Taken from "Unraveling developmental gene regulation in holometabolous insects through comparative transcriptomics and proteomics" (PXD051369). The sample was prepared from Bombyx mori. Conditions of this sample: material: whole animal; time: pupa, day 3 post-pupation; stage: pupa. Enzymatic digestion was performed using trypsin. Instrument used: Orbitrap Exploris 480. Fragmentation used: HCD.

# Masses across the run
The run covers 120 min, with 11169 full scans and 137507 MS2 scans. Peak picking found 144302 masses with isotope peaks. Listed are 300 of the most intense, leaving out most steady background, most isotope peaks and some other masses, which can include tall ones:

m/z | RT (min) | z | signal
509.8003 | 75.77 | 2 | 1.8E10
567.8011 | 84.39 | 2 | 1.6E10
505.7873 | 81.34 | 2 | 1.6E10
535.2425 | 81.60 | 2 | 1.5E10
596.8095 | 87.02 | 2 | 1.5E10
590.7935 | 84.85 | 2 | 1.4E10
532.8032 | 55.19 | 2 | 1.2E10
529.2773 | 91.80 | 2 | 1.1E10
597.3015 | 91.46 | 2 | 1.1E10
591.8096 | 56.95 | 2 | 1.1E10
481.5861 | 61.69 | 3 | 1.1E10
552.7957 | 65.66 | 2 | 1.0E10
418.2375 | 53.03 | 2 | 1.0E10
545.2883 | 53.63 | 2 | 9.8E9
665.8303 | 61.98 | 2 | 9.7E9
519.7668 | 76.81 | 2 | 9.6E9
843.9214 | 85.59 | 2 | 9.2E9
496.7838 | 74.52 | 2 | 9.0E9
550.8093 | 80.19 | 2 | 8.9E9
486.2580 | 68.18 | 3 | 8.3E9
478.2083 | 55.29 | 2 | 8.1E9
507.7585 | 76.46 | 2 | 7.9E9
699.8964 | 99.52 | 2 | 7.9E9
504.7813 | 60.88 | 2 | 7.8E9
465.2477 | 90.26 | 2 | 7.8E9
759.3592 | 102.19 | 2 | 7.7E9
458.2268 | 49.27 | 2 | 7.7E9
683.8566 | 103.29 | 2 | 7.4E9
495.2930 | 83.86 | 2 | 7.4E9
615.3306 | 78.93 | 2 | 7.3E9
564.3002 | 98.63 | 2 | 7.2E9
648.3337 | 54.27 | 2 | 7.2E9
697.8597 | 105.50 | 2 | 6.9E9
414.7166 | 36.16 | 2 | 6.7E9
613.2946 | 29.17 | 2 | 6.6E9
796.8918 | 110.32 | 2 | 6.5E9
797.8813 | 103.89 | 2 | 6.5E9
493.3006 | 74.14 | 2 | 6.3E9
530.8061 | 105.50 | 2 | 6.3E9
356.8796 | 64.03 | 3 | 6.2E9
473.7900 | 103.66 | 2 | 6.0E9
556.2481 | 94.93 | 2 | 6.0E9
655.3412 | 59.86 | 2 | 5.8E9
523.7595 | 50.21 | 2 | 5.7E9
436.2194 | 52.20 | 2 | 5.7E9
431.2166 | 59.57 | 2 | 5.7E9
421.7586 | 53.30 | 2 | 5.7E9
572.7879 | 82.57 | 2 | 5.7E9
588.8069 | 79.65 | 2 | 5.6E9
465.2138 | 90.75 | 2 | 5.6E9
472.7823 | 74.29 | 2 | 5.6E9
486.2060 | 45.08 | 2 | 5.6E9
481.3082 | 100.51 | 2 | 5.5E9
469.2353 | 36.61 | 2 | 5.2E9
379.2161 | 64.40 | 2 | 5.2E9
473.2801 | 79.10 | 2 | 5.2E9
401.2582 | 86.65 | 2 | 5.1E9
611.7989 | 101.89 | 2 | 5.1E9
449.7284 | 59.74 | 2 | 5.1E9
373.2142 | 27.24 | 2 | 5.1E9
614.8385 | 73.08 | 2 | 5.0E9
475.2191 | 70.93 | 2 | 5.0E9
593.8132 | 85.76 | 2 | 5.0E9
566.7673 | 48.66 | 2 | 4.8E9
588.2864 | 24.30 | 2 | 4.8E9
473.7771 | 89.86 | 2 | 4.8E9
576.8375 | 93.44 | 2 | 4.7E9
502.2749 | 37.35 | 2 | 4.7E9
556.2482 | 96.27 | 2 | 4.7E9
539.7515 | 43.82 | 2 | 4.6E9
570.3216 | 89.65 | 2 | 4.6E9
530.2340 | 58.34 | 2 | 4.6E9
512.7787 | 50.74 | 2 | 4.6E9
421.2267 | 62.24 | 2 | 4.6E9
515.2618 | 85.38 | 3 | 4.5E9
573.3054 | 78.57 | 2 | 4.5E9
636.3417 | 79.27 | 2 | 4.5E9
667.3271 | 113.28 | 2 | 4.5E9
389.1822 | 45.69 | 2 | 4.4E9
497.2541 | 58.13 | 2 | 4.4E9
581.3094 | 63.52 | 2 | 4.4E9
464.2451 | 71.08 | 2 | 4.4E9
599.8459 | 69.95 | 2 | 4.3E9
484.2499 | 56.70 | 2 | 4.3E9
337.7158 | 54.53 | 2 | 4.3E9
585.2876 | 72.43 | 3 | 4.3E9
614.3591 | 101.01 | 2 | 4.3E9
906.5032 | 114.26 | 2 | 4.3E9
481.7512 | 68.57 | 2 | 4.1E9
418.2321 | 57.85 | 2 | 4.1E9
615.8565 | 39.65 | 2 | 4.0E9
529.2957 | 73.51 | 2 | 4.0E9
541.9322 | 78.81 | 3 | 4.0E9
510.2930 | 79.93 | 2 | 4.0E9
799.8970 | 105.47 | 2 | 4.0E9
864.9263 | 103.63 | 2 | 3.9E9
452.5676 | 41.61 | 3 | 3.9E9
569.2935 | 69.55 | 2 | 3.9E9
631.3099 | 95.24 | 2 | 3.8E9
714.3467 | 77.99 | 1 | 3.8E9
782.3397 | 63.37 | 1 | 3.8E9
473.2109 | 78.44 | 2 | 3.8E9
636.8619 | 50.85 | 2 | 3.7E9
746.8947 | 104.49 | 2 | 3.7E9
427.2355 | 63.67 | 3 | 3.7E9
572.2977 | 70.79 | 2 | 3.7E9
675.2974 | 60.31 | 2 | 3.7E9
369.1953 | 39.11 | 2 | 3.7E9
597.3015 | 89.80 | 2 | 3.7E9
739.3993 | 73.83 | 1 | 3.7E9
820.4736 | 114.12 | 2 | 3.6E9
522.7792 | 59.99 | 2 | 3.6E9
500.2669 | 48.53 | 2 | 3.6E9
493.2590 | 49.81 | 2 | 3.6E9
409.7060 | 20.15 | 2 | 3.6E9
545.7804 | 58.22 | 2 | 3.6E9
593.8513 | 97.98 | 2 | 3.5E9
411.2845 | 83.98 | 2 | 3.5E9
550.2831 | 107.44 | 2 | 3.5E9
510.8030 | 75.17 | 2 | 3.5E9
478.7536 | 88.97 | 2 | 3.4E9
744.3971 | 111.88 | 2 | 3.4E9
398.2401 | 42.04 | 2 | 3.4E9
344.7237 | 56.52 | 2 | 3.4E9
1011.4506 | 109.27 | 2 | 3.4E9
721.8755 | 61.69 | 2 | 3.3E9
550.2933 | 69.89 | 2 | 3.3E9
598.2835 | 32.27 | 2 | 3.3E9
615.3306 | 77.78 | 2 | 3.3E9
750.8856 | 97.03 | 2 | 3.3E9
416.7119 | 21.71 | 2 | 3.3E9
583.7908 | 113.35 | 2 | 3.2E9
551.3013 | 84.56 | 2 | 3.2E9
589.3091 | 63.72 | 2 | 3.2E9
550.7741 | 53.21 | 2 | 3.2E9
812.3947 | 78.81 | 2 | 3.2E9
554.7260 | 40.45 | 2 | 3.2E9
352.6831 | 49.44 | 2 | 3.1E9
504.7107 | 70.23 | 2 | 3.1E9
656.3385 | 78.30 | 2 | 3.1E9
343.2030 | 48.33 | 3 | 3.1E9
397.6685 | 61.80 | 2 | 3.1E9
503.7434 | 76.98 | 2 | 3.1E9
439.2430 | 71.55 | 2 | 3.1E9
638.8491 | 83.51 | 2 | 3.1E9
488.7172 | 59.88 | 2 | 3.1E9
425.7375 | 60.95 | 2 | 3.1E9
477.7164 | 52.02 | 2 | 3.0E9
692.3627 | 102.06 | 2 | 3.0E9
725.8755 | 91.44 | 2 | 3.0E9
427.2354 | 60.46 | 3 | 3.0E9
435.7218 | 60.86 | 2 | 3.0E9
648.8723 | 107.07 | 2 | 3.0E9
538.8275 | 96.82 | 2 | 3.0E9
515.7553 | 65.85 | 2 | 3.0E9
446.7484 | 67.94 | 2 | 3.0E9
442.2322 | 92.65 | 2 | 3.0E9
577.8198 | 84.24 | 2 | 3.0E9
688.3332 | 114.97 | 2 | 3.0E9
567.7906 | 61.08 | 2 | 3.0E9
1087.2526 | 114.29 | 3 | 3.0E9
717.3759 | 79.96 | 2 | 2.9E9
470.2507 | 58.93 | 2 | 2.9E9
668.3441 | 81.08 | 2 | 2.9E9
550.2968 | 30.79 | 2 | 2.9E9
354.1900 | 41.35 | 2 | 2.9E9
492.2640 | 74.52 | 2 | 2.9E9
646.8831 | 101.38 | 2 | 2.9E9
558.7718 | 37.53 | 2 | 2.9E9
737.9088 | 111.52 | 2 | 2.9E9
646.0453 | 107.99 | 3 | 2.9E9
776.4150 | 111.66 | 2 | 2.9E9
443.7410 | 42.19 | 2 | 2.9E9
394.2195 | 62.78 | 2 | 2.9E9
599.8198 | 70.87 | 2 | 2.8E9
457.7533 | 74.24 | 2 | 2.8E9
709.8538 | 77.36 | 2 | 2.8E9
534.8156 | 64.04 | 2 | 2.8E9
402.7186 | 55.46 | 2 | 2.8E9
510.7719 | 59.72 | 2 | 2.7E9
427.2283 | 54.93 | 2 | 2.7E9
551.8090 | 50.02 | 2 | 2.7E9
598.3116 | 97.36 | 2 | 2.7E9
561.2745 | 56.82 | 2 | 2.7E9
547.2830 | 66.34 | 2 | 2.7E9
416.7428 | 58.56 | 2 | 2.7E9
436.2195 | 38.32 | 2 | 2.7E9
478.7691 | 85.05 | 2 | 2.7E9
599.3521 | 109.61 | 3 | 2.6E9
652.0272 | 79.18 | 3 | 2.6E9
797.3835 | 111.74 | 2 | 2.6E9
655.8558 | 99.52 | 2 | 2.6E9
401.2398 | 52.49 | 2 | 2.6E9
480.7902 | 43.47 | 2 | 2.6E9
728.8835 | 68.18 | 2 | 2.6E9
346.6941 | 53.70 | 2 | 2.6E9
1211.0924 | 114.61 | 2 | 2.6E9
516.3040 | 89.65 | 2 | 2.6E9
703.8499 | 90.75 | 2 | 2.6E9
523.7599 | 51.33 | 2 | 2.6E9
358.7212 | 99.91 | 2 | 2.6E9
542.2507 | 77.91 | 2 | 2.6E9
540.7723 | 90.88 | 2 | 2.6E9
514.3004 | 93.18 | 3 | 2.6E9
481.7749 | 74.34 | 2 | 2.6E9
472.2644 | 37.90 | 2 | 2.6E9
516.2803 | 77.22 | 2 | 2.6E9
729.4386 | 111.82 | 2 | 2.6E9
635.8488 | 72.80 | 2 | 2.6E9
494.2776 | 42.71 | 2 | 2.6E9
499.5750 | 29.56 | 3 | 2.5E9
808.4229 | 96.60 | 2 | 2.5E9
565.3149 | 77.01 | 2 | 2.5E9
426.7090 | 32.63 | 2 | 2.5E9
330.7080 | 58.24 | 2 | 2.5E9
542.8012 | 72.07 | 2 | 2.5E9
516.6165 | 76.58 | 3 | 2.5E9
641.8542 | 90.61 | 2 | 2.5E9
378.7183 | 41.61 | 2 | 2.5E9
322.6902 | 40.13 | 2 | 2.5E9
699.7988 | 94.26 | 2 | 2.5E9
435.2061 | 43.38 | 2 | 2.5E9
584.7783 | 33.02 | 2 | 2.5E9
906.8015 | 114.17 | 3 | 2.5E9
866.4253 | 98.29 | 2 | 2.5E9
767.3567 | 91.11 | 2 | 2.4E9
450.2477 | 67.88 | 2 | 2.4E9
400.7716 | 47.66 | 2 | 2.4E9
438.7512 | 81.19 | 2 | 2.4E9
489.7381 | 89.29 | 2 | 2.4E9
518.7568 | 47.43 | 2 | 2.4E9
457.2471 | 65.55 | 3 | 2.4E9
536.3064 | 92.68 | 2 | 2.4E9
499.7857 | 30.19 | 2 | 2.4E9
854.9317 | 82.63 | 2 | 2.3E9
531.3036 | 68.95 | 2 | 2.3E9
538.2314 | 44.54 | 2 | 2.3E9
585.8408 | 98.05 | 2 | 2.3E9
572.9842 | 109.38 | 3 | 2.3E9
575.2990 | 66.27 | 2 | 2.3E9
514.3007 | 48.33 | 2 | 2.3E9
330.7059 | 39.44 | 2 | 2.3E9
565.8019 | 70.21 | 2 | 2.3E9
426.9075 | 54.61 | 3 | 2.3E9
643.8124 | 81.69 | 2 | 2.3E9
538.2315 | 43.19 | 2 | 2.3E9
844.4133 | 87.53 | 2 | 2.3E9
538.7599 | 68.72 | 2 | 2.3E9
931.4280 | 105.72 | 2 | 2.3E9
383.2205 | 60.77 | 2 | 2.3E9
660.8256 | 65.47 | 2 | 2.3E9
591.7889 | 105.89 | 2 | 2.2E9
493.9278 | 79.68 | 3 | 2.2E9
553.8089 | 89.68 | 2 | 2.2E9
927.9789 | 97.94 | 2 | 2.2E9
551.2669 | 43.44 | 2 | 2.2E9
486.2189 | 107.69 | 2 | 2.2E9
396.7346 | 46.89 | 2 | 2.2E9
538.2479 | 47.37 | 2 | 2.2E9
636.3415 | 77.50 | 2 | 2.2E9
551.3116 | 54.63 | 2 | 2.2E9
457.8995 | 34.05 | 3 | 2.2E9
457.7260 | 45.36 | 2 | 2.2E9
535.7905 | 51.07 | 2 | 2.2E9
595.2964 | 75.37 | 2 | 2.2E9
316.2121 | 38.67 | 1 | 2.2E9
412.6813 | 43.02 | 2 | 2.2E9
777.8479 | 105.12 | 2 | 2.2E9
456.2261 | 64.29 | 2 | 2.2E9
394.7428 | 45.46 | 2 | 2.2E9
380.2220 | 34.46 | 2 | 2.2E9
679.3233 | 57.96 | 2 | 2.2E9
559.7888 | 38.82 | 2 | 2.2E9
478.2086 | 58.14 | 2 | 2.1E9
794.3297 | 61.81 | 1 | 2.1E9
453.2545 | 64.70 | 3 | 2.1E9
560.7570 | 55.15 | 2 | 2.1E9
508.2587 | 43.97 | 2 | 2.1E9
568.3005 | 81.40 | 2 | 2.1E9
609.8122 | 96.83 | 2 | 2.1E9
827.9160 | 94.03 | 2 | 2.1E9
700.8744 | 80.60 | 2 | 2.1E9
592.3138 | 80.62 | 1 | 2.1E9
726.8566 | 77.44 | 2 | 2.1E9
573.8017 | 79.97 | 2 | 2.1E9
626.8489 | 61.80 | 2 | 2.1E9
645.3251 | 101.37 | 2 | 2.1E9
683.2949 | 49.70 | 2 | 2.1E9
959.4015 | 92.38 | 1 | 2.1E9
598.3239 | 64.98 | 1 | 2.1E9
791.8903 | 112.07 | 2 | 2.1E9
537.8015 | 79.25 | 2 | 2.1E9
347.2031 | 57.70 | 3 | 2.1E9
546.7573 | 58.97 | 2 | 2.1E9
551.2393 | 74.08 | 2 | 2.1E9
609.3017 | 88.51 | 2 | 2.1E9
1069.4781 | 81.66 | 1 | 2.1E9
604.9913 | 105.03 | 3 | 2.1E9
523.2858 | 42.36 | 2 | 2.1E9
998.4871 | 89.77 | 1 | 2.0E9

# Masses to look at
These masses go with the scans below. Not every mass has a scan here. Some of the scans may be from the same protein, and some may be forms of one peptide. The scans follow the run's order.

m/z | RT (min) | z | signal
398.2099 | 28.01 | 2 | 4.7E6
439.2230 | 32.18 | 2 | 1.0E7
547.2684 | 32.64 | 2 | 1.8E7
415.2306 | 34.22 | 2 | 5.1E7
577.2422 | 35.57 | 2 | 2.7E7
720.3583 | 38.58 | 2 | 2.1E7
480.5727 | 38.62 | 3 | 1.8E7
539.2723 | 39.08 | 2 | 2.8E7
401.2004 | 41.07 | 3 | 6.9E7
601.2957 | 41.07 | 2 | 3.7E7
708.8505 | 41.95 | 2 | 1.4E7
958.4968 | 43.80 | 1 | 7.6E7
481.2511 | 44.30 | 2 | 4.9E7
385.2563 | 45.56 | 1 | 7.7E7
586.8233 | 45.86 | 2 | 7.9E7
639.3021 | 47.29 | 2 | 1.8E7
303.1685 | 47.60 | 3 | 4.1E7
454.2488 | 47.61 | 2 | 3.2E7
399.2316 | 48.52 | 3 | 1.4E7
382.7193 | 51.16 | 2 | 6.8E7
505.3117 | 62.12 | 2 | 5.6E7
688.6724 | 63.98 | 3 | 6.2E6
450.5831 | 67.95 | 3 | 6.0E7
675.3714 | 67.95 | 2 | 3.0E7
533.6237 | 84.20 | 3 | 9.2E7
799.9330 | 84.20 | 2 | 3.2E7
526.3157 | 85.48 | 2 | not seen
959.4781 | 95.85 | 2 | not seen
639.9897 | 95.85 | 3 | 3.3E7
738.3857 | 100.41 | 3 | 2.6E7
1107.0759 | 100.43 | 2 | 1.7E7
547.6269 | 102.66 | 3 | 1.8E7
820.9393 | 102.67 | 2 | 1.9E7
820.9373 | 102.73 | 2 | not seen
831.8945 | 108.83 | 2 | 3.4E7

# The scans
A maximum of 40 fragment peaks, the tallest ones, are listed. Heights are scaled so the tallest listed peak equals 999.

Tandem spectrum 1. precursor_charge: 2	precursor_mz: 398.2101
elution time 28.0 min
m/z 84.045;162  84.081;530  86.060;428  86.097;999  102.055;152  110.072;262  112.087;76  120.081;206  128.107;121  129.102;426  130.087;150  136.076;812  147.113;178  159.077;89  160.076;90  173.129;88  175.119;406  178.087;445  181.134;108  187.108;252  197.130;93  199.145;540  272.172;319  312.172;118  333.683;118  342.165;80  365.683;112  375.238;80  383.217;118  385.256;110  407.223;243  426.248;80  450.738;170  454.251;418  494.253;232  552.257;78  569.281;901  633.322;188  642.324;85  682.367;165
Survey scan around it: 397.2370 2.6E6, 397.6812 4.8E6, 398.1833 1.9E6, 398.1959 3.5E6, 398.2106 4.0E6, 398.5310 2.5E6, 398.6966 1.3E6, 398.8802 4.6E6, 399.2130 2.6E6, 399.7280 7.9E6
Interpreted peaks: 175.119 y1, 383.217 y3, 454.251 y4, 569.281 y5, 682.367 y6, 342.165 b3, 552.257 y5-NH3, 86.060 a1, 199.145 a2, 86.097 Imm-L/I, 110.072 Imm-H, 112.087 Imm-R-NH3
Assignment: [+42.0106]-ALDAAHR - 0.85; or something else - 0.15
Source protein: Vinculin (A0A8R2M8N6)

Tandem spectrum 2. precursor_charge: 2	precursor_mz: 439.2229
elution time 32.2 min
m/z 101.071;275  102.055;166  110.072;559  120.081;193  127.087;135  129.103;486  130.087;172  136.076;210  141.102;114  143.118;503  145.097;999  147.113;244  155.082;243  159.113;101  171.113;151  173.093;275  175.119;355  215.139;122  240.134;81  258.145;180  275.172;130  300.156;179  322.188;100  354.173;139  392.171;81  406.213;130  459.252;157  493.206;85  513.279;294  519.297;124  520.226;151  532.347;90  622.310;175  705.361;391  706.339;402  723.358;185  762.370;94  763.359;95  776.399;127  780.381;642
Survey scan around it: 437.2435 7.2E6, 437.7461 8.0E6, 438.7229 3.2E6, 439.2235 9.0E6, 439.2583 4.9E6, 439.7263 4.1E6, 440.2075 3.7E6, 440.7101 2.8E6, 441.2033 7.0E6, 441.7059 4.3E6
Interpreted peaks: 147.113 y1, 275.172 y2, 406.213 y3, 519.297 y4, 705.361 y6, 776.399 y7, 173.093 b2, 129.103 y1-H2O, 130.087 y1-NH3, 258.145 y2-NH3, 155.082 b2-H2O, 145.097 a2, 300.156 internal GEL, 101.071 Imm-Q, 102.055 Imm-E
Assignment: TAGELMQK - 0.90
Source protein: Vinculin (A0A8R2M8N6)

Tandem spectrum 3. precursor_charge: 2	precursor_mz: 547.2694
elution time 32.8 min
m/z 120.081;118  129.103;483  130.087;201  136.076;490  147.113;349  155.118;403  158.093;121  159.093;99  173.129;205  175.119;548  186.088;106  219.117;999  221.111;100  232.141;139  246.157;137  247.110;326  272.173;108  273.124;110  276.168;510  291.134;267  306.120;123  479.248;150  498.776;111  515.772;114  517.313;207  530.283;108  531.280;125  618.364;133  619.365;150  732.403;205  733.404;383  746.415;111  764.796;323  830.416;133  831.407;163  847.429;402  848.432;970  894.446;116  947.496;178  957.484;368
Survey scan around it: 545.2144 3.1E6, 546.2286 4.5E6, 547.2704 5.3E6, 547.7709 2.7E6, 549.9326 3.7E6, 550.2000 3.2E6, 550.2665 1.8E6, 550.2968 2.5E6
Interpreted peaks: 175.119 y1, 246.157 y2, 517.313 y5, 618.364 y6, 732.403 y7, 847.429 y8, 247.110 b2, 158.093 y1-NH3, 219.117 a2
Assignment: M[+15.9949]VDNTSAIAR - 0.99
Source protein: Vinculin (A0A8R2M8N6)

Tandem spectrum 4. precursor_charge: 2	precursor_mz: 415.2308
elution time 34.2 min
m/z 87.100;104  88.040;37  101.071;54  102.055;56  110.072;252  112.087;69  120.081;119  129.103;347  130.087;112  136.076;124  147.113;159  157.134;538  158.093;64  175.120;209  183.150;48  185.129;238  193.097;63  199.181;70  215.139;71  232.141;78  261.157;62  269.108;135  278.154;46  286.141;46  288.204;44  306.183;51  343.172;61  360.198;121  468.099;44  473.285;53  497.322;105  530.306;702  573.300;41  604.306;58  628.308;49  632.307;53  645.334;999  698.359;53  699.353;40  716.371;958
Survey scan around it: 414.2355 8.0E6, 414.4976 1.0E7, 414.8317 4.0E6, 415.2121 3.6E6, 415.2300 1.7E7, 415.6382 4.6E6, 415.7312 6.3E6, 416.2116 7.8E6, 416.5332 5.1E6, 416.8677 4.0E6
Interpreted peaks: 175.120 y1, 232.141 y2, 360.198 y3, 473.285 y4, 530.306 y5, 645.334 y6, 716.371 y7, 185.129 b2, 158.093 y1-NH3, 343.172 y3-NH3, 628.308 y6-NH3, 698.359 y7-H2O, 157.134 a2, 286.141 internal DGL, 88.040 Imm-D, 101.071 Imm-Q, 112.087 Imm-R-NH3
Assignment: IADGLQGR - 0.99
Source protein: Vinculin (A0A8R2M8N6)

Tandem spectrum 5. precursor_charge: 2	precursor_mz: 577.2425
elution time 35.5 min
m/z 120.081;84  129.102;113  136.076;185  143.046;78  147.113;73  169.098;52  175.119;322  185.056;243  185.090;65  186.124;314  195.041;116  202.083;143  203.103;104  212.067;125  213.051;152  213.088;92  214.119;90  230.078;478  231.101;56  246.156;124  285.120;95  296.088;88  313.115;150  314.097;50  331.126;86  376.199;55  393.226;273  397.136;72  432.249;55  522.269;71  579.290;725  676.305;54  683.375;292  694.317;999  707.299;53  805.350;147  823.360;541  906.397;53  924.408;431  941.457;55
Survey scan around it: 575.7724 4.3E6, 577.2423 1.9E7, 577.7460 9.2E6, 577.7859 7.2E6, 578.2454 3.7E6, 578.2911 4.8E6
Interpreted peaks: 175.119 y1, 246.156 y2, 393.226 y3, 522.269 y4, 579.290 y5, 694.317 y6, 823.360 y7, 924.408 y8, 230.078 b2, 331.126 b3, 376.199 y3-NH3, 676.305 y6-H2O, 805.350 y7-H2O, 906.397 y8-H2O, 212.067 b2-H2O, 213.051 b2-NH3, 313.115 b3-H2O, 314.097 b3-NH3, 202.083 a2, 120.081 Imm-F
Assignment: DNTEDGEFAR - 0.99
Source protein: Vinculin (A0A8R2M8N6)

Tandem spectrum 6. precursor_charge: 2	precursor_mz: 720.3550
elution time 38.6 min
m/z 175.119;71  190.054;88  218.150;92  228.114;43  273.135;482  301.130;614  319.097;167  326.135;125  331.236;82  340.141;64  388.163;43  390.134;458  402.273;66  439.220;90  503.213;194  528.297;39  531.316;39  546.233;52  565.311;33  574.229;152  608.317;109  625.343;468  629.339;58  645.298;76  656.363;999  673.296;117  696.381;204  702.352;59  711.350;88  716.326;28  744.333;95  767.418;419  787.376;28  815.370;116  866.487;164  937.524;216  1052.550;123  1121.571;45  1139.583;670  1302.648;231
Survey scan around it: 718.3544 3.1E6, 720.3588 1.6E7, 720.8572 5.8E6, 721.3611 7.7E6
Interpreted peaks: 175.119 y1, 625.343 y7, 696.381 y8, 767.418 y9, 866.487 y10, 937.524 y11, 1052.550 y12, 1139.583 y13, 1302.648 y14, 301.130 b2, 388.163 b3, 574.229 b5, 673.296 b6, 744.333 b7, 815.370 b8, 608.317 y7-NH3, 1121.571 y13-H2O, 273.135 a2, 546.233 a5, 645.298 a6, 787.376 a8, 711.350 prec-H2O++
Assignment: HYSDAVAAPPGAAGR - 0.99
Source protein: Vinculin (A0A8R2M8N6)

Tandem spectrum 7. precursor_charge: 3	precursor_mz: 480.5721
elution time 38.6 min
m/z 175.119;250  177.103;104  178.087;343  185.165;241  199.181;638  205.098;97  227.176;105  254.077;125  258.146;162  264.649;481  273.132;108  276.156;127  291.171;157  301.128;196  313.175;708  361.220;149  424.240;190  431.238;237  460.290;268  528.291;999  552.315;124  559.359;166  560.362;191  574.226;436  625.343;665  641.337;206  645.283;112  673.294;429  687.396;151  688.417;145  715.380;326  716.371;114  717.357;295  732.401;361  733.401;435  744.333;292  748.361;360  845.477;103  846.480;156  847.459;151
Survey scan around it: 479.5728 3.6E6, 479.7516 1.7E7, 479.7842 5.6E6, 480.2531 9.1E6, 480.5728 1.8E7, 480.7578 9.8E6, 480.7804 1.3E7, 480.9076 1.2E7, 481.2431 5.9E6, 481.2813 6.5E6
Same neutral mass as scan 6, in a different charge state and at about the same time. Shared peaks include scan 6's b2, b5, b6, b7, y1 and y7.
Interpreted peaks: 175.119 y1, 431.238 y5, 528.291 y6, 264.649 y6++, 625.343 y7, 313.175 y7++, 301.128 b2, 574.226 b5, 673.294 b6, 744.333 b7, 273.132 a2
Assignment: HYSDAVAAPPGAAGR - 0.99
Source protein: Vinculin (A0A8R2M8N6)

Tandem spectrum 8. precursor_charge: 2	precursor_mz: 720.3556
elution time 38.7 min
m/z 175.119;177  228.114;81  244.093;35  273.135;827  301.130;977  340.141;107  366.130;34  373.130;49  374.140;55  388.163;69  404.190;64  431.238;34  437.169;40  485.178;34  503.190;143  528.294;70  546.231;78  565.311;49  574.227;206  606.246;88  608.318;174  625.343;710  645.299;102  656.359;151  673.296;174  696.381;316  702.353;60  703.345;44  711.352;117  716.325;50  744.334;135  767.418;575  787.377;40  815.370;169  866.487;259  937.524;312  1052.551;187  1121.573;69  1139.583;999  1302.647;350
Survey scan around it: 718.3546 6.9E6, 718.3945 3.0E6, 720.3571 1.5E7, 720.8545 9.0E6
The same precursor as scan 6 and at about the same time. The peaks in common include scan 6's y7, y8, y9, y10, y11, y12, y13 and y14.
Interpreted peaks: 175.119 y1, 431.238 y5, 528.294 y6, 625.343 y7, 696.381 y8, 767.418 y9, 866.487 y10, 937.524 y11, 1052.551 y12, 1139.583 y13, 1302.647 y14, 301.130 b2, 388.163 b3, 503.190 b4, 574.227 b5, 673.296 b6, 744.334 b7, 815.370 b8, 608.318 y7-NH3, 1121.573 y13-H2O, 485.178 b4-H2O, 273.135 a2, 546.231 a5, 645.299 a6, 787.377 a8, 711.352 prec-H2O++, 366.130 internal YSD, 437.169 internal YSDA
Assignment: HYSDAVAAPPGAAGR - 0.99
Source protein: Vinculin (A0A8R2M8N6)

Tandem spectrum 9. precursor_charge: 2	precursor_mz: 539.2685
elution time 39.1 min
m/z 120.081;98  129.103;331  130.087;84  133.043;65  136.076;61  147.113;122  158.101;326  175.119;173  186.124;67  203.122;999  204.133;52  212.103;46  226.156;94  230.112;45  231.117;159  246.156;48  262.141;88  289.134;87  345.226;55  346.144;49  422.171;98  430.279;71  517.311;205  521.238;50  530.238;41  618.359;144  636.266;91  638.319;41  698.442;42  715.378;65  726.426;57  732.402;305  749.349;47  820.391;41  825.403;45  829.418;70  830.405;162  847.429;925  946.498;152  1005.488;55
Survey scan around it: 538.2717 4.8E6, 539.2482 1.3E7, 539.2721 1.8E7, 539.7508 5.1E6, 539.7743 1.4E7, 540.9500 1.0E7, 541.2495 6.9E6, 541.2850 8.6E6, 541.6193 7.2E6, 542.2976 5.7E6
Against scan 3, the neutral mass is about 16.00 Da lighter. The peaks in common include that scan's y1, y2, y5, y6, y7 and y8.
Interpreted peaks: 175.119 y1, 246.156 y2, 430.279 y4, 517.311 y5, 618.359 y6, 732.402 y7, 847.429 y8, 946.498 y9, 231.117 b2, 346.144 b3, 715.378 y7-NH3, 829.418 y8-H2O, 830.405 y8-NH3, 203.122 a2
Assignment: MVDNTSAIAR - 0.90
Source protein: Vinculin (A0A8R2M8N6)
Likely also present: QEALDVC[+57.0215]KD, charge 2, m/z 539.25; its peaks: 262.141 y2, 422.171 y3, 521.238 y4, 636.266 y5, 749.349 y6, 820.391 y7

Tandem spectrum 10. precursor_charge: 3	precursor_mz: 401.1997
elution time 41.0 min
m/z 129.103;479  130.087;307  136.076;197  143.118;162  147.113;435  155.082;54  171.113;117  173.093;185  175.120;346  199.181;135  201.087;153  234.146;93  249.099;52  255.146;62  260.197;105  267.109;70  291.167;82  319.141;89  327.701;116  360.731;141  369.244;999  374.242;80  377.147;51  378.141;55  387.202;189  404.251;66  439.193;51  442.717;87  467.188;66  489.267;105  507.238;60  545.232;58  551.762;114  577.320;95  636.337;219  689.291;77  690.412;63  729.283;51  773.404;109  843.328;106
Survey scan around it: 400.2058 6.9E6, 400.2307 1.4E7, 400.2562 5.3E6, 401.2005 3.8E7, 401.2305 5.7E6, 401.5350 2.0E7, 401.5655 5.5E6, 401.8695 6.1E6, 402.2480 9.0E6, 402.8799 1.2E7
Interpreted peaks: 147.113 y1, 260.197 y2, 374.242 y3, 489.267 y4, 636.337 y5, 773.404 y6, 387.202 y6++, 551.762 y9++, 171.113 b2, 129.103 y1-H2O, 130.087 y1-NH3, 442.717 y7-H2O++, 507.238 y8-H2O++, 143.118 a2, 377.147 internal FDN, 467.188 internal AEEH
Assignment: VAEEHFDNLK - 0.99
Source protein: Vinculin (A0A8R2M8N6)

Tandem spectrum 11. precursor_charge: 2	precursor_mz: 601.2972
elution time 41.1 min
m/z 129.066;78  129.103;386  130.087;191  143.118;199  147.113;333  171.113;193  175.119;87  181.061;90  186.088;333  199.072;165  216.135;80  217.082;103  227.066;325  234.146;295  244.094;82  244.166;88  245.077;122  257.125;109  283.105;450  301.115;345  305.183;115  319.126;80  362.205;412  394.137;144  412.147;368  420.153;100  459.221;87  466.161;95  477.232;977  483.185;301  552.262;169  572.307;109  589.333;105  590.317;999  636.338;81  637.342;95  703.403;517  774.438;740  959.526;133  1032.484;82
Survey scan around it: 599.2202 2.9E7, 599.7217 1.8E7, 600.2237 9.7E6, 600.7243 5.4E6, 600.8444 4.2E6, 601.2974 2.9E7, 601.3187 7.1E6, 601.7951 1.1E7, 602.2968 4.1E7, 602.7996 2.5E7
Same neutral mass as scan 10, in a different charge state and at about the same time. Shared peaks include scan 10's b2, y1 and y5.
Interpreted peaks: 147.113 y1, 636.338 y5, 171.113 b2, 129.103 y1-H2O, 130.087 y1-NH3, 143.118 a2
Assignment: VAEEHFDNLK - 0.90
Source protein: Vinculin (A0A8R2M8N6)

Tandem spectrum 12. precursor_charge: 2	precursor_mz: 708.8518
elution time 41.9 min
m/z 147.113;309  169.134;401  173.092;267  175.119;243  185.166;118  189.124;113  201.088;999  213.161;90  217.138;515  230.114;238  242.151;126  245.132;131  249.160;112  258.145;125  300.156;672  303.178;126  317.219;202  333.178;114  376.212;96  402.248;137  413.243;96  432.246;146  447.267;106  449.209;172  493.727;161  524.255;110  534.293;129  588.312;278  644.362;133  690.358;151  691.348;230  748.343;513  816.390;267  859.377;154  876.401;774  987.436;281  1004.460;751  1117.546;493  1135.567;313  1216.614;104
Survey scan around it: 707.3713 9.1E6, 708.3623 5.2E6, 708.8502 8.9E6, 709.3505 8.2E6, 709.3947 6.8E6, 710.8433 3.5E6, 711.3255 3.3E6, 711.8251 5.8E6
Interpreted peaks: 175.119 y1, 303.178 y2, 402.248 y3, 588.312 y5, 748.343 y6, 876.401 y7, 1004.460 y8, 1117.546 y9, 1216.614 y10, 201.088 b2, 300.156 b3, 413.243 b4, 859.377 y7-NH3, 987.436 y8-NH3, 493.727 y8-H2O++, 173.092 a2, 185.166 internal VL-CO, 213.161 internal VL, 242.151 internal LQ
Assignment: AEVLQQC[+57.0215]GEVQR - 0.99
Source protein: Vinculin (A0A8R2M8N6)

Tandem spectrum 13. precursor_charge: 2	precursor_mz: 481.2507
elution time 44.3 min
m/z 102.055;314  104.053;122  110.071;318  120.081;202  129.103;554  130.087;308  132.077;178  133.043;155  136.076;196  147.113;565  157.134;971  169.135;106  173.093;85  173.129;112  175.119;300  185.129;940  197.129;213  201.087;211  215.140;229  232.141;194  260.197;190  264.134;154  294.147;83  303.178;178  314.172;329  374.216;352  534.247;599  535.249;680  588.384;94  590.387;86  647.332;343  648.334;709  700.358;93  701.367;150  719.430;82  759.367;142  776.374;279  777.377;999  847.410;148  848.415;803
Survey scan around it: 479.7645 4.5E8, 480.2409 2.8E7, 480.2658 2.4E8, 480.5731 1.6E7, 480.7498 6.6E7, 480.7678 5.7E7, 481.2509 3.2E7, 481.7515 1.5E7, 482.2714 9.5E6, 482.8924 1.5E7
Interpreted peaks: 175.119 y1, 232.141 y2, 303.178 y3, 374.216 y4, 534.247 y5, 647.332 y6, 776.374 y7, 847.410 y8, 185.129 b2, 314.172 b3, 157.134 a2, 102.055 Imm-E, 133.043 Imm-C(cam), 535.249 y5 M+1, 648.334 y6 M+1, 777.377 y7 M+1, 848.415 y8 M+1
Assignment: LAELC[+57.0215]AAGR isolated at M+1 - 0.99
Source protein: Vinculin (A0A8R2M8N6)

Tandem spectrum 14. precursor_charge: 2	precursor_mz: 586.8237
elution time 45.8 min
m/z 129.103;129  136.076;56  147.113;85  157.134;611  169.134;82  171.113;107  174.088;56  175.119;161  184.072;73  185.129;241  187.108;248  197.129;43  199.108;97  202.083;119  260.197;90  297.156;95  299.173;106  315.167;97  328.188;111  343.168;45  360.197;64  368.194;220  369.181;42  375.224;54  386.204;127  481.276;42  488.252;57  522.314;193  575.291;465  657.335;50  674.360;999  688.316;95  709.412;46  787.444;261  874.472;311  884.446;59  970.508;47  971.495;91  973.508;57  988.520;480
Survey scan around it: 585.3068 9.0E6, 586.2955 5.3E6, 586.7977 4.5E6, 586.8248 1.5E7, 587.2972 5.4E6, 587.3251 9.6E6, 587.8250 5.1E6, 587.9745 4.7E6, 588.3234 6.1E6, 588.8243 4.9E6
Interpreted peaks: 175.119 y1, 360.197 y3, 575.291 y5, 674.360 y6, 787.444 y7, 874.472 y8, 988.520 y9, 185.129 b2, 299.173 b3, 386.204 b4, 657.335 y6-NH3, 970.508 y9-H2O, 971.495 y9-NH3, 368.194 b4-H2O, 369.181 b4-NH3, 481.276 b5-H2O, 157.134 a2, 174.088 internal NS-CO, 184.072 internal NS-H2O, 187.108 internal VS, 202.083 internal NS, 297.156 internal INS-H2O, 315.167 internal INS
Assignment: AINSIVSQGQR - 0.99
Source protein: Vinculin (A0A8R2M8N6)

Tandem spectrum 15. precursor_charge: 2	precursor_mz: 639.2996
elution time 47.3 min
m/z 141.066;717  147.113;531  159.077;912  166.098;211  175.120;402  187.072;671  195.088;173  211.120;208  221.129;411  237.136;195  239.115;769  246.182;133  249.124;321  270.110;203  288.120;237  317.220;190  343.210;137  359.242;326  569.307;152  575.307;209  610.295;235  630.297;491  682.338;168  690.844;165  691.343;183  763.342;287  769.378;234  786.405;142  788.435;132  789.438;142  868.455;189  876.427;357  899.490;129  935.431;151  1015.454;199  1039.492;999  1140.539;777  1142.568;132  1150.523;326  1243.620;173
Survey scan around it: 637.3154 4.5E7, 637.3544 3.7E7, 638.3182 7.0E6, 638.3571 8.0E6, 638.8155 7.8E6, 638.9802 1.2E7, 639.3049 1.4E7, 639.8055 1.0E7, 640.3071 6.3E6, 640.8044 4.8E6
Interpreted peaks: 175.120 y1, 359.242 y3, 763.342 y6, 876.427 y7, 1039.492 y8, 1140.539 y9, 239.115 b2, 211.120 a2, 630.297 prec-H2O++
Assignment: HTYLC[+57.0215]EDAIR - 0.99
Source protein: Vinculin (A0A8R2M8N6)

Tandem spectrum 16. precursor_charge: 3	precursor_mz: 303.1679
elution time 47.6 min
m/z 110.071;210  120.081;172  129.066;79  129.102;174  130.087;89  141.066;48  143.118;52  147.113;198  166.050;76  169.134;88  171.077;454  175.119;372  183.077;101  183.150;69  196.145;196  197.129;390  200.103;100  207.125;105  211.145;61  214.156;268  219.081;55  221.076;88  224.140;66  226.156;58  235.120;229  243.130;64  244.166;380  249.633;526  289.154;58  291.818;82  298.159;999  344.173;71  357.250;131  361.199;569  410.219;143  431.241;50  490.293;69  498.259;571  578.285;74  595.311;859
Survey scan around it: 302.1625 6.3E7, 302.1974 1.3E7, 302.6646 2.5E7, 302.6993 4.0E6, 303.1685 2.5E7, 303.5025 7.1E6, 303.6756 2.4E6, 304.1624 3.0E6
Interpreted peaks: 175.119 y1, 361.199 y2, 498.259 y3, 249.633 y3++, 595.311 y4, 298.159 y4++, 200.103 b2, 344.173 y2-NH3, 578.285 y4-NH3, 410.219 y6-NH3++, 183.077 b2-NH3, 183.150 internal LP-CO, 207.125 internal PH-CO, 211.145 internal LP, 235.120 internal PH, 110.071 Imm-H
Assignment: AQLPHWR - 0.99
Source protein: Vinculin (A0A8R2M8N6)

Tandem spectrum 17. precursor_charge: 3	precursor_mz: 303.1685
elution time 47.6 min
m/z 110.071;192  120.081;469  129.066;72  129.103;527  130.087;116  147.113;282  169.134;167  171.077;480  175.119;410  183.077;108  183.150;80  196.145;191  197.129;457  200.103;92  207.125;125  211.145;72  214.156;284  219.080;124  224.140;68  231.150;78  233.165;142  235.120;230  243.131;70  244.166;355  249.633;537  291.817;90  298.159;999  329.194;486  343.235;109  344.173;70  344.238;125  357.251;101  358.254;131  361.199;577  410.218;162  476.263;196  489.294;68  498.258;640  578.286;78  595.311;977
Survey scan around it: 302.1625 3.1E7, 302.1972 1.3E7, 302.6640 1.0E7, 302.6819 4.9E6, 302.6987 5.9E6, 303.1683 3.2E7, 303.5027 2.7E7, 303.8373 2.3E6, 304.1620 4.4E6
The same precursor as scan 16 and at about the same time. Shared peaks include that scan's b2, y1, y2, y3, y3++, y4 and y4++.
Interpreted peaks: 175.119 y1, 361.199 y2, 498.258 y3, 249.633 y3++, 595.311 y4, 298.159 y4++, 200.103 b2, 344.173 y2-NH3, 578.286 y4-NH3, 410.218 y6-NH3++, 183.077 b2-NH3, 183.150 internal LP-CO, 207.125 internal PH-CO, 211.145 internal LP, 235.120 internal PH, 476.263 internal QLPH, 110.071 Imm-H
Assignment: AQLPHWR - 0.99
Source protein: Vinculin (A0A8R2M8N6)

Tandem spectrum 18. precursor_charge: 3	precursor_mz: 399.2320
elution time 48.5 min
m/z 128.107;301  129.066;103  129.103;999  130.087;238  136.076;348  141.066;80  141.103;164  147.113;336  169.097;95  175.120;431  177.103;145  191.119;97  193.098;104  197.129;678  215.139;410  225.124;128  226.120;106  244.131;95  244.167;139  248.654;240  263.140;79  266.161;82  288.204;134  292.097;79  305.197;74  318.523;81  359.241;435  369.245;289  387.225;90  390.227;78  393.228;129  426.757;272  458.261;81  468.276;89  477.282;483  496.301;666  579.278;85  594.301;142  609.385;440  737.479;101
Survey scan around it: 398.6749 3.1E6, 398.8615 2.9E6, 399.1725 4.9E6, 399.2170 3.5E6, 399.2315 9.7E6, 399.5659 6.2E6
Interpreted peaks: 175.120 y1, 288.204 y2, 359.241 y3, 496.301 y4, 248.654 y4++, 609.385 y5, 305.197 y5++, 737.479 y6, 369.245 y6++, 426.757 y7++, 477.282 y8++, 318.523 y8+++, 468.276 y8-H2O++, 225.124 b2-H2O, 215.139 a2, 393.228 prec-H2O+++, 244.131 internal DK, 458.261 internal LTDK
Assignment: ELTDKLHALR - 0.99
Source protein: Vinculin (A0A8R2M8N6)

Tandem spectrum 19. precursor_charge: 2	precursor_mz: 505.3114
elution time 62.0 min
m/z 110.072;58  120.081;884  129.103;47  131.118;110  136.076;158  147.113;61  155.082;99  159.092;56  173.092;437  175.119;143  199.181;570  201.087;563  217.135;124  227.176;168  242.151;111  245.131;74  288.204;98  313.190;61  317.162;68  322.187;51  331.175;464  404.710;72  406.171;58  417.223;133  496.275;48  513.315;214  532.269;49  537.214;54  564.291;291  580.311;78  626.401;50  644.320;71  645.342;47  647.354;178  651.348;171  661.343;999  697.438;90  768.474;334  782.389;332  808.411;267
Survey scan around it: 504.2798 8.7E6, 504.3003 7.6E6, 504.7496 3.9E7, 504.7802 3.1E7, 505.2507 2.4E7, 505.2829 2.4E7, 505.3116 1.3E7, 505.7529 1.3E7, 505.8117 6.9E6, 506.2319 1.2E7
Interpreted peaks: 175.119 y1, 513.315 y5, 626.401 y6, 697.438 y7, 768.474 y8, 242.151 b2, 313.190 b3
Assignment: LQAAIPAAVR - 0.85; or something else - 0.15
Source protein: Vinculin (A0A8R2M8N6)
Likely also present: AEFPFNQR, charge 2, m/z 504.75; its peaks: 201.087 b2, 417.223 y3, 564.291 y4, 661.343 y5, 808.411 y6

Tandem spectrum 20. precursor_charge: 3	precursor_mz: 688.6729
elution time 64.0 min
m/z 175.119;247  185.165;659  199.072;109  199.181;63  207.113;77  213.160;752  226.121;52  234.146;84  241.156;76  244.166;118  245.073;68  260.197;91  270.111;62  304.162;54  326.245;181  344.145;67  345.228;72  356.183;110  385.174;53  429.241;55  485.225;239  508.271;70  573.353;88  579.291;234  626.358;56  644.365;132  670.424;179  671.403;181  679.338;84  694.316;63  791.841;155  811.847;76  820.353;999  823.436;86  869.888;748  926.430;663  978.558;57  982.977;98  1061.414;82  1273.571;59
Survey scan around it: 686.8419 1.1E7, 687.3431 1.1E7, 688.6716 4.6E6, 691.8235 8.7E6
Against scan 5, this peptide measures about 910.53 Da heavier. Shared peaks include that scan's y1, y5 and y6.
Interpreted peaks: 175.119 y1, 579.291 y5, 694.316 y6, 791.841 y14++, 820.353 y15++, 869.888 y16++, 926.430 y17++, 982.977 y18++, 213.160 b2, 326.245 b3, 811.847 y15-NH3++, 185.165 a2
Assignment: VLLVGGSERDNTEDGEFAR - 0.90
Source protein: Vinculin (A0A8R2M8N6)

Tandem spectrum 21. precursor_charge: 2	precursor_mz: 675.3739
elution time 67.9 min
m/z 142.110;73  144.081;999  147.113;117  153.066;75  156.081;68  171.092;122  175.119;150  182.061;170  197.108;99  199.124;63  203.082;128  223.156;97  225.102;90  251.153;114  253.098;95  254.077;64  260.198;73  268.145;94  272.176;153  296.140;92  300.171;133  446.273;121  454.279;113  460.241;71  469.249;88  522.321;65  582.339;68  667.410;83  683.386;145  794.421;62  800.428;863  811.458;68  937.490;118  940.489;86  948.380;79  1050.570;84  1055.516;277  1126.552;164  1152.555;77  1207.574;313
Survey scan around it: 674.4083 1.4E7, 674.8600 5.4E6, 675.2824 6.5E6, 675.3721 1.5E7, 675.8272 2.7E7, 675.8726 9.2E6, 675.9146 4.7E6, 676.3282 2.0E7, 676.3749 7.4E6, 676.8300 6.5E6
Interpreted peaks: 175.119 y1, 446.273 y4, 800.428 y8, 937.490 y9, 469.249 y9++, 1050.570 y10, 582.339 y11++, 300.171 b2, 460.241 y9-H2O++, 272.176 a2
Assignment: WLLHPAADAVTR - 0.99
Source protein: Vinculin (A0A8R2M8N6)

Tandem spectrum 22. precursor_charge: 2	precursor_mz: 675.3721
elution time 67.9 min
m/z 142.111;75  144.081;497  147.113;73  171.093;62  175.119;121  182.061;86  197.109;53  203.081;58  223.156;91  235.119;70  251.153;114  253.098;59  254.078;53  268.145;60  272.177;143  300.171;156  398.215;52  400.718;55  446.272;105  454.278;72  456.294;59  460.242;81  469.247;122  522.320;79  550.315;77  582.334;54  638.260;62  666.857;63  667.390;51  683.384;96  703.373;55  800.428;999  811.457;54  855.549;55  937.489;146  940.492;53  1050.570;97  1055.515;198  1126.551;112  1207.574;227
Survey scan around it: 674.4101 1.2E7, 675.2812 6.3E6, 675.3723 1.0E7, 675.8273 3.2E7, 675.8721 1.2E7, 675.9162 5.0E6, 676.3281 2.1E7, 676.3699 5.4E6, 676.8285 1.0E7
Same precursor as scan 21 and at about the same time. Recurring here: that scan's b2, y1, y4, y8, y9, y9++, y10 and y11++.
Interpreted peaks: 175.119 y1, 446.272 y4, 703.373 y7, 800.428 y8, 400.718 y8++, 937.489 y9, 469.247 y9++, 1050.570 y10, 582.334 y11++, 300.171 b2, 550.315 b4, 460.242 y9-H2O++, 272.177 a2, 522.320 a4, 666.857 prec-NH3++, 223.156 internal LH-CO, 235.119 internal HP, 251.153 internal LH
Assignment: WLLHPAADAVTR - 0.99
Source protein: Vinculin (A0A8R2M8N6)

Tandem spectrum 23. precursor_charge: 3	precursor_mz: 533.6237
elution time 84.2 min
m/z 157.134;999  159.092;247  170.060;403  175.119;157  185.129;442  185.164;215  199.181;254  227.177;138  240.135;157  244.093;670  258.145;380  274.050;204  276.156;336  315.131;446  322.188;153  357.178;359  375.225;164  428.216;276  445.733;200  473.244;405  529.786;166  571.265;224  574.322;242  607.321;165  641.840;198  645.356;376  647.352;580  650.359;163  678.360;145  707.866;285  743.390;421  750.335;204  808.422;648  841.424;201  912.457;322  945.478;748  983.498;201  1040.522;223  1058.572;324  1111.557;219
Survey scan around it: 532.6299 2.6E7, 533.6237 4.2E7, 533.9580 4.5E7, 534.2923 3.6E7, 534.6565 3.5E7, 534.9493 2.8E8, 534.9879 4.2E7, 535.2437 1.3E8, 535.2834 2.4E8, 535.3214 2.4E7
Interpreted peaks: 276.156 y2, 375.225 y3, 574.322 y5, 645.356 y6, 808.422 y7, 945.478 y8, 473.244 y8++, 1058.572 y9, 529.786 y9++, 650.359 y11++, 707.866 y12++, 743.390 y13++, 185.129 b2, 428.216 b4, 258.145 y2-H2O, 641.840 y11-NH3++, 157.134 a2, 199.181 internal LL-CO, 227.177 internal LL, 244.093 internal DQ, 315.131 internal ADQ, 357.178 internal DQL
Assignment: LADQLLHYAAQVEK - 0.99
Source protein: Vinculin (A0A8R2M8N6)

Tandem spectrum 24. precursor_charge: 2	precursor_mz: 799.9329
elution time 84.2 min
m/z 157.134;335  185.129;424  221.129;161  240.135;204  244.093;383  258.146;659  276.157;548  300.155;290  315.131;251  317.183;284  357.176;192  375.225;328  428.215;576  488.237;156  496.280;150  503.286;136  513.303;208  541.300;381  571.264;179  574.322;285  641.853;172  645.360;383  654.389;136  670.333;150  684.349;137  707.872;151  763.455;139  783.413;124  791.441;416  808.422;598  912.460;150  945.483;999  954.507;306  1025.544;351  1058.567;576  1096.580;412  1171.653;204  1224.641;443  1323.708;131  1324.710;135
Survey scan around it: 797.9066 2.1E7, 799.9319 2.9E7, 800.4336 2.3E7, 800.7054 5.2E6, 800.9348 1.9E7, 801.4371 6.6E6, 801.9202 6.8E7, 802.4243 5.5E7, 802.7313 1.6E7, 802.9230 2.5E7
Same neutral mass as scan 23, in a different charge state and at about the same time. The peaks in common include that scan's y2, y3, y5, y6, y7, y8, y9 and y12++.
Interpreted peaks: 276.157 y2, 375.225 y3, 503.286 y4, 574.322 y5, 645.360 y6, 808.422 y7, 945.483 y8, 1058.567 y9, 1171.653 y10, 707.872 y12++, 185.129 b2, 300.155 b3, 428.215 b4, 541.300 b5, 654.389 b6, 791.441 b7, 954.507 b8, 1025.544 b9, 1096.580 b10, 1224.641 b11, 1323.708 b12, 258.146 y2-H2O, 157.134 a2, 513.303 a5, 244.093 internal DQ, 315.131 internal ADQ, 357.176 internal DQL, 1324.710 b12 M+1
Assignment: LADQLLHYAAQVEK - 0.99
Source protein: Vinculin (A0A8R2M8N6)

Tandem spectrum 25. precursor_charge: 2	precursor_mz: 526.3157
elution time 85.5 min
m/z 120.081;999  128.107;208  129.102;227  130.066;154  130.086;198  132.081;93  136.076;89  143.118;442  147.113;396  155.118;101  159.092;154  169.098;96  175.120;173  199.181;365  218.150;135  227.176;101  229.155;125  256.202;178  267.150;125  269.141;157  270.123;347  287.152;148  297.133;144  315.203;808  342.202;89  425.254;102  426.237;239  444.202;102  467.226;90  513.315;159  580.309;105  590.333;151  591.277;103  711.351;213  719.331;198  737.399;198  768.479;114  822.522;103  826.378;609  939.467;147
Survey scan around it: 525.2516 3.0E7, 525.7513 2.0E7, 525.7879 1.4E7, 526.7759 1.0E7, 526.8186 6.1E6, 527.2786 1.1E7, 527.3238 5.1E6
Interpreted peaks: 175.120 y1, 513.315 y5, 768.479 y8, 426.237 b4, 128.107 a1
Assignment: [+42.0106]-LQAAIPAAVR - 0.40; or something else - 0.60
Source protein: Vinculin (A0A8R2M8N6), if the peptide is right

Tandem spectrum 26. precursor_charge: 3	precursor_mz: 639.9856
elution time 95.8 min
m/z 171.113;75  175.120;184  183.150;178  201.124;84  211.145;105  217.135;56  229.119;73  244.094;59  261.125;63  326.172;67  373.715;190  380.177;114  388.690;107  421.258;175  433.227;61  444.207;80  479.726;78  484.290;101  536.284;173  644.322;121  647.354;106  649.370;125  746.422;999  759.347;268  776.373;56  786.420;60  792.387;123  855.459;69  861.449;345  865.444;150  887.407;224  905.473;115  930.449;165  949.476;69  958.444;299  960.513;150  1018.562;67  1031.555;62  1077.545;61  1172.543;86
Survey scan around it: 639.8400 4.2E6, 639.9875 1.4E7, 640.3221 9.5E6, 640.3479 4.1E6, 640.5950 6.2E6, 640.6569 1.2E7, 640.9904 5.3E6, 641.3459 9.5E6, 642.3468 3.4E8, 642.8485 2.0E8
Interpreted peaks: 175.120 y1, 421.258 y3, 536.284 y4, 649.370 y5, 746.422 y6, 373.715 y6++, 861.449 y7, 960.513 y8, 1031.555 y9, 484.290 b4, 644.322 b5, 759.347 b6, 380.177 b6++, 887.407 b7, 444.207 b7++, 958.444 b8, 479.726 b8++, 1172.543 b10, 930.449 a8, 171.113 internal AV, 183.150 internal PL-CO, 211.145 internal PL, 244.094 internal DQ, 326.172 internal DPL
Assignment: VRDLC[+57.0215]DQAVDPLDFVR - 0.90
Source protein: Vinculin (A0A8R2M8N6)
Likely also present: LDAKPTASAVEATLIQYYAYNKK, charge 4, m/z 640.34; its peaks: 229.119 b2, 786.420 y6, 855.459 b9, 949.476 y7, 1077.545 y8

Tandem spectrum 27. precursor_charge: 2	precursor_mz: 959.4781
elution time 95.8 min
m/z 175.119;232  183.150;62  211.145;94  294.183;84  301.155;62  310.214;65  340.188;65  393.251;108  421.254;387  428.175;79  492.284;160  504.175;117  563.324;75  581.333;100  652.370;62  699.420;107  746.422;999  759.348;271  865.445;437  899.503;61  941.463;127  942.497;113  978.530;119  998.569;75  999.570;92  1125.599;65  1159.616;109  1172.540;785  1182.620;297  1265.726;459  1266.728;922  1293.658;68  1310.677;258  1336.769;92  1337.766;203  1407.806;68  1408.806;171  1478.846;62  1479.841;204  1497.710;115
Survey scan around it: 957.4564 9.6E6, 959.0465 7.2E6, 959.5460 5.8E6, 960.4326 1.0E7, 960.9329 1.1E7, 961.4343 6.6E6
Same neutral mass as scan 26, at another charge and at about the same time. The peaks in common include that scan's b6, b10, y1, y3 and y6.
Interpreted peaks: 175.119 y1, 421.254 y3, 746.422 y6, 1159.616 y10, 759.348 b6, 1172.540 b10, 1497.710 b13, 504.175 internal DLC[+57.0215]D
Assignment: VRDLC[+57.0215]DQAVDPLDFVR - 0.90
Source protein: Vinculin (A0A8R2M8N6)

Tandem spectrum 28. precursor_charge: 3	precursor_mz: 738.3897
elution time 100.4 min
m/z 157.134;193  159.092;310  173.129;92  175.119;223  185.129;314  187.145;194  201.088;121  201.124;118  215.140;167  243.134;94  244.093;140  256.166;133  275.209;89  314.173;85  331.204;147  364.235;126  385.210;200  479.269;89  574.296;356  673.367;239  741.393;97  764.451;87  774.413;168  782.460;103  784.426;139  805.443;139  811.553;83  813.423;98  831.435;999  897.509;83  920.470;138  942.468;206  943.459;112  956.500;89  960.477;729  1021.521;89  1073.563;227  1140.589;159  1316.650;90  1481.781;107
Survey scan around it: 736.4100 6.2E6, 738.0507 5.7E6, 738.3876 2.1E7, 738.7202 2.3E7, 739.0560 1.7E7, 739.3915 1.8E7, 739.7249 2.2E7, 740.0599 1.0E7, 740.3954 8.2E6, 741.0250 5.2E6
Interpreted peaks: 175.119 y1, 574.296 y5, 673.367 y6, 774.413 y7, 831.435 y8, 960.477 y9, 1073.563 y10, 1316.650 y12, 185.129 b2, 256.166 b3, 385.210 b4, 784.426 b8, 897.509 b9, 1140.589 b11, 813.423 y8-H2O, 942.468 y9-H2O, 943.459 y9-NH3, 157.134 a2, 173.129 internal TV-CO, 201.088 internal AE, 201.124 internal TV, 215.140 internal EL-CO, 243.134 internal EL, 244.093 internal NE, 314.173 internal AEL
Assignment: LAAELGTQLNELEGTVNEGVR - 0.99
Source protein: Vinculin (A0A8R2M8N6)

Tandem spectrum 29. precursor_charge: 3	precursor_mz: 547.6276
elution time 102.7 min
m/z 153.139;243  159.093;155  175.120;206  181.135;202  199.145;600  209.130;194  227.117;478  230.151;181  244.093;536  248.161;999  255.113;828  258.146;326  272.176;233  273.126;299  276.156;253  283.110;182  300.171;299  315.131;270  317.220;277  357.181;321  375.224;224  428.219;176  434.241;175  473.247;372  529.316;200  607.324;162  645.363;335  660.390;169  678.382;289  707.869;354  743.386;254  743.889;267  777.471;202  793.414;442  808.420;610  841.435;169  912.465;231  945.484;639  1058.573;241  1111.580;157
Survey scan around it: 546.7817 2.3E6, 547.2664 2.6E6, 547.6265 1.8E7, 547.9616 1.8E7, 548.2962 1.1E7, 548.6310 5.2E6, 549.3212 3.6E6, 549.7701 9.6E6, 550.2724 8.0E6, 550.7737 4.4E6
Compared with scan 24, the neutral mass is about 42.01 Da heavier. The peaks in common include scan 24's y2, y3, y6, y7, y8, y9 and y12++.
Interpreted peaks: 276.156 y2, 375.224 y3, 645.363 y6, 808.420 y7, 945.484 y8, 473.247 y8++, 1058.573 y9, 707.869 y12++, 743.386 y13++, 258.146 y2-H2O, 209.130 b2-H2O, 678.382 b6-H2O, 199.145 a2, 315.131 internal ADQ, 743.889 y13++ M+1
Assignment: [+42.0106]-LADQLLHYAAQVEK - 0.80; or something else - 0.20
Source protein: Vinculin (A0A8R2M8N6), if the peptide is right

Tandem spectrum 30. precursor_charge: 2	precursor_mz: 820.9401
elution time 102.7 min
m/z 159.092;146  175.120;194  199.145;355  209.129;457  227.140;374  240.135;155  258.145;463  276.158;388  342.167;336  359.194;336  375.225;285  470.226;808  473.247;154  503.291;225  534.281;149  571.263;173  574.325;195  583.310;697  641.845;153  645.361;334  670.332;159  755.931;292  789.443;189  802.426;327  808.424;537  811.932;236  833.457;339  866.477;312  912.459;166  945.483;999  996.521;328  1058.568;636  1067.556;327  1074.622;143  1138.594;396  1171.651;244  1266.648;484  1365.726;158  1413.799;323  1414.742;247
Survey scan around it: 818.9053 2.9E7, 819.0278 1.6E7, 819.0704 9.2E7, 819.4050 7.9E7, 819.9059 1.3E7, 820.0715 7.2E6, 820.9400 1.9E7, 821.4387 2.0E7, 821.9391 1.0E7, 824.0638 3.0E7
Relative to scan 24, the neutral mass is about 42.01 Da heavier. The peaks in common include that scan's y3, y4, y5, y6, y7, y8, y9 and y10. Shifted by that mass: that scan's b2 to 227.140, b3 to 342.167, b4 to 470.226, b5 to 583.310, b7 to 833.457.
Interpreted peaks: 276.158 y2, 375.225 y3, 503.291 y4, 574.325 y5, 645.361 y6, 808.424 y7, 945.483 y8, 473.247 y8++, 1058.568 y9, 1171.651 y10, 1414.742 y12, 227.140 b2, 342.167 b3, 470.226 b4, 583.310 b5, 833.457 b7, 996.521 b8, 1067.556 b9, 534.281 b9++, 1138.594 b10, 1266.648 b11, 1365.726 b12, 258.145 y2-H2O, 641.845 y11-NH3++, 209.129 b2-H2O, 199.145 a2, 811.932 prec-H2O++
Assignment: [+42.0106]-LADQLLHYAAQVEK - 0.80; or something else - 0.20
Source protein: Vinculin (A0A8R2M8N6), if the peptide is right

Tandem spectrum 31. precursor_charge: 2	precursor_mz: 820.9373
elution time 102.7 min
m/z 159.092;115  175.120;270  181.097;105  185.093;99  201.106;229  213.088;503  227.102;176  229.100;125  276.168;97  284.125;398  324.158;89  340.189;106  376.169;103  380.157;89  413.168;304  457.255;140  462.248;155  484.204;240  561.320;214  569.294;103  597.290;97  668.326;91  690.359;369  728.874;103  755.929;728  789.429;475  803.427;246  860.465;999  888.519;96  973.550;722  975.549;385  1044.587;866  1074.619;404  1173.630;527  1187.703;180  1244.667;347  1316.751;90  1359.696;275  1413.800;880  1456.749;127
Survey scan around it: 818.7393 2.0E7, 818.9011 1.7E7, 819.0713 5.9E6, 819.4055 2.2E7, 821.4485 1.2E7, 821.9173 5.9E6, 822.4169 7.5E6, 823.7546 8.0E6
Interpreted peaks: none
Assignment: not identified

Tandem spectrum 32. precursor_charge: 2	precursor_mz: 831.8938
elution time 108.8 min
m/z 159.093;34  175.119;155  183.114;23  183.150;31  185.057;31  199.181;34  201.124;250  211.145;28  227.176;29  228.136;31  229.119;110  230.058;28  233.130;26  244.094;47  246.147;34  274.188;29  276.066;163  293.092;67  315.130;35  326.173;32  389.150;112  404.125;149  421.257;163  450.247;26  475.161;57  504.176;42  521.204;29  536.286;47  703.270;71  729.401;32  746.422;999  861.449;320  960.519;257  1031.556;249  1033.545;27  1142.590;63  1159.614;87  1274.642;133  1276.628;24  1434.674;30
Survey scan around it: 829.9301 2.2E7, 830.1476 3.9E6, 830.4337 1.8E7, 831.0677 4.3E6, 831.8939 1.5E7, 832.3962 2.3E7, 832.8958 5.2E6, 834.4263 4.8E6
Against scan 26, the neutral mass is about 255.16 Da lighter. Shared peaks include that scan's y1, y3, y4, y6, y7, y8 and y9. Shifted by that mass: that scan's b5 to 389.150 (b3 here), b6 to 504.176 (b4 here), b8 to 703.270 (b6 here).
Interpreted peaks: 175.119 y1, 274.188 y2, 421.257 y3, 536.286 y4, 746.422 y6, 861.449 y7, 960.519 y8, 1031.556 y9, 1159.614 y10, 1274.642 y11, 1434.674 y12, 229.119 b2, 389.150 b3, 504.176 b4, 703.270 b6, 729.401 y6-NH3, 1142.590 y10-NH3, 201.124 a2, 183.150 internal PL-CO, 211.145 internal PL, 244.094 internal DQ, 276.066 internal C[+57.0215]D, 315.130 internal DQA, 326.173 internal DPL, 404.125 internal C[+57.0215]DQ, 475.161 internal C[+57.0215]DQA
Assignment: DLC[+57.0215]DQAVDPLDFVR - 0.99
Source protein: Vinculin (A0A8R2M8N6)

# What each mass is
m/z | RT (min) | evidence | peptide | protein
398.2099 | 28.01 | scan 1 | [+42.0106]-ALDAAHR | Vinculin (A0A8R2M8N6)
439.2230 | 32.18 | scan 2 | TAGELMQK | Vinculin (A0A8R2M8N6)
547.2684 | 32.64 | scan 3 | M[+15.9949]VDNTSAIAR | Vinculin (A0A8R2M8N6)
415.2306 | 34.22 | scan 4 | IADGLQGR | Vinculin (A0A8R2M8N6)
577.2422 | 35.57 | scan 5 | DNTEDGEFAR | Vinculin (A0A8R2M8N6)
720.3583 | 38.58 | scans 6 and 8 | HYSDAVAAPPGAAGR | Vinculin (A0A8R2M8N6)
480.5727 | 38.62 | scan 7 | HYSDAVAAPPGAAGR | Vinculin (A0A8R2M8N6)
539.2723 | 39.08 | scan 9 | MVDNTSAIAR | Vinculin (A0A8R2M8N6)
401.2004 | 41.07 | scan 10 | VAEEHFDNLK | Vinculin (A0A8R2M8N6)
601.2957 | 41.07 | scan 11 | VAEEHFDNLK | Vinculin (A0A8R2M8N6)
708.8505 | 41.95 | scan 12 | AEVLQQC[+57.0215]GEVQR | Vinculin (A0A8R2M8N6)
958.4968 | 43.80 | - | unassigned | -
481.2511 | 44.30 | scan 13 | LAELC[+57.0215]AAGR isolated at M+1 | Vinculin (A0A8R2M8N6)
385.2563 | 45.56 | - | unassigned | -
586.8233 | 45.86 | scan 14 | AINSIVSQGQR | Vinculin (A0A8R2M8N6)
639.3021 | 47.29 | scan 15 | HTYLC[+57.0215]EDAIR | Vinculin (A0A8R2M8N6)
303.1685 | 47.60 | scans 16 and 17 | AQLPHWR | Vinculin (A0A8R2M8N6)
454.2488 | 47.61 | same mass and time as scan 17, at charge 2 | AQLPHWR | Vinculin (A0A8R2M8N6)
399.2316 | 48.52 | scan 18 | ELTDKLHALR | Vinculin (A0A8R2M8N6)
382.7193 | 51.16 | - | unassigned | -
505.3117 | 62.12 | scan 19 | LQAAIPAAVR | Vinculin (A0A8R2M8N6)
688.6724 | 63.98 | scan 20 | VLLVGGSERDNTEDGEFAR | Vinculin (A0A8R2M8N6)
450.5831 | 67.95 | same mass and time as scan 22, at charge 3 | WLLHPAADAVTR | Vinculin (A0A8R2M8N6)
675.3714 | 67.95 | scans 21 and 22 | WLLHPAADAVTR | Vinculin (A0A8R2M8N6)
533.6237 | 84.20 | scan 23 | LADQLLHYAAQVEK | Vinculin (A0A8R2M8N6)
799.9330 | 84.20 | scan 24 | LADQLLHYAAQVEK | Vinculin (A0A8R2M8N6)
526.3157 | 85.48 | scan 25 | [+42.0106]-LQAAIPAAVR (only a guess) | Vinculin (A0A8R2M8N6), if the peptide is right
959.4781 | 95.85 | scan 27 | VRDLC[+57.0215]DQAVDPLDFVR | Vinculin (A0A8R2M8N6)
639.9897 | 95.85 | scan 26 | VRDLC[+57.0215]DQAVDPLDFVR | Vinculin (A0A8R2M8N6)
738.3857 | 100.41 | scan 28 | LAAELGTQLNELEGTVNEGVR | Vinculin (A0A8R2M8N6)
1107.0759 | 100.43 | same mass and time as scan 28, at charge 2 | LAAELGTQLNELEGTVNEGVR | Vinculin (A0A8R2M8N6)
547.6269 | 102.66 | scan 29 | [+42.0106]-LADQLLHYAAQVEK (uncertain) | Vinculin (A0A8R2M8N6), if the peptide is right
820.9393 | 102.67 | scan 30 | [+42.0106]-LADQLLHYAAQVEK (uncertain) | Vinculin (A0A8R2M8N6), if the peptide is right
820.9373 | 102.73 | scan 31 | unassigned | -
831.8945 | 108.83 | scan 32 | DLC[+57.0215]DQAVDPLDFVR | Vinculin (A0A8R2M8N6)

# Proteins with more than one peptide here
- Scans 1, 2, 3, 4, 5, 6, 7, 8, 9, 10, 11, 12, 13, 14, 15, 16, 17, 18, 19, 20, 21, 22, 23, 24, 26, 27, 28 and 32: 20 peptides of Vinculin (A0A8R2M8N6). These scans cover residues 351-371, 391-402, 408-426, 429-440, 445-453, 465-474, 498-512, 547-560, 580-589, 599-632, 639-648, 653-678, 680-689 and 700-706 of its 965 residues. Scans 25, 29 and 30 may belong here too.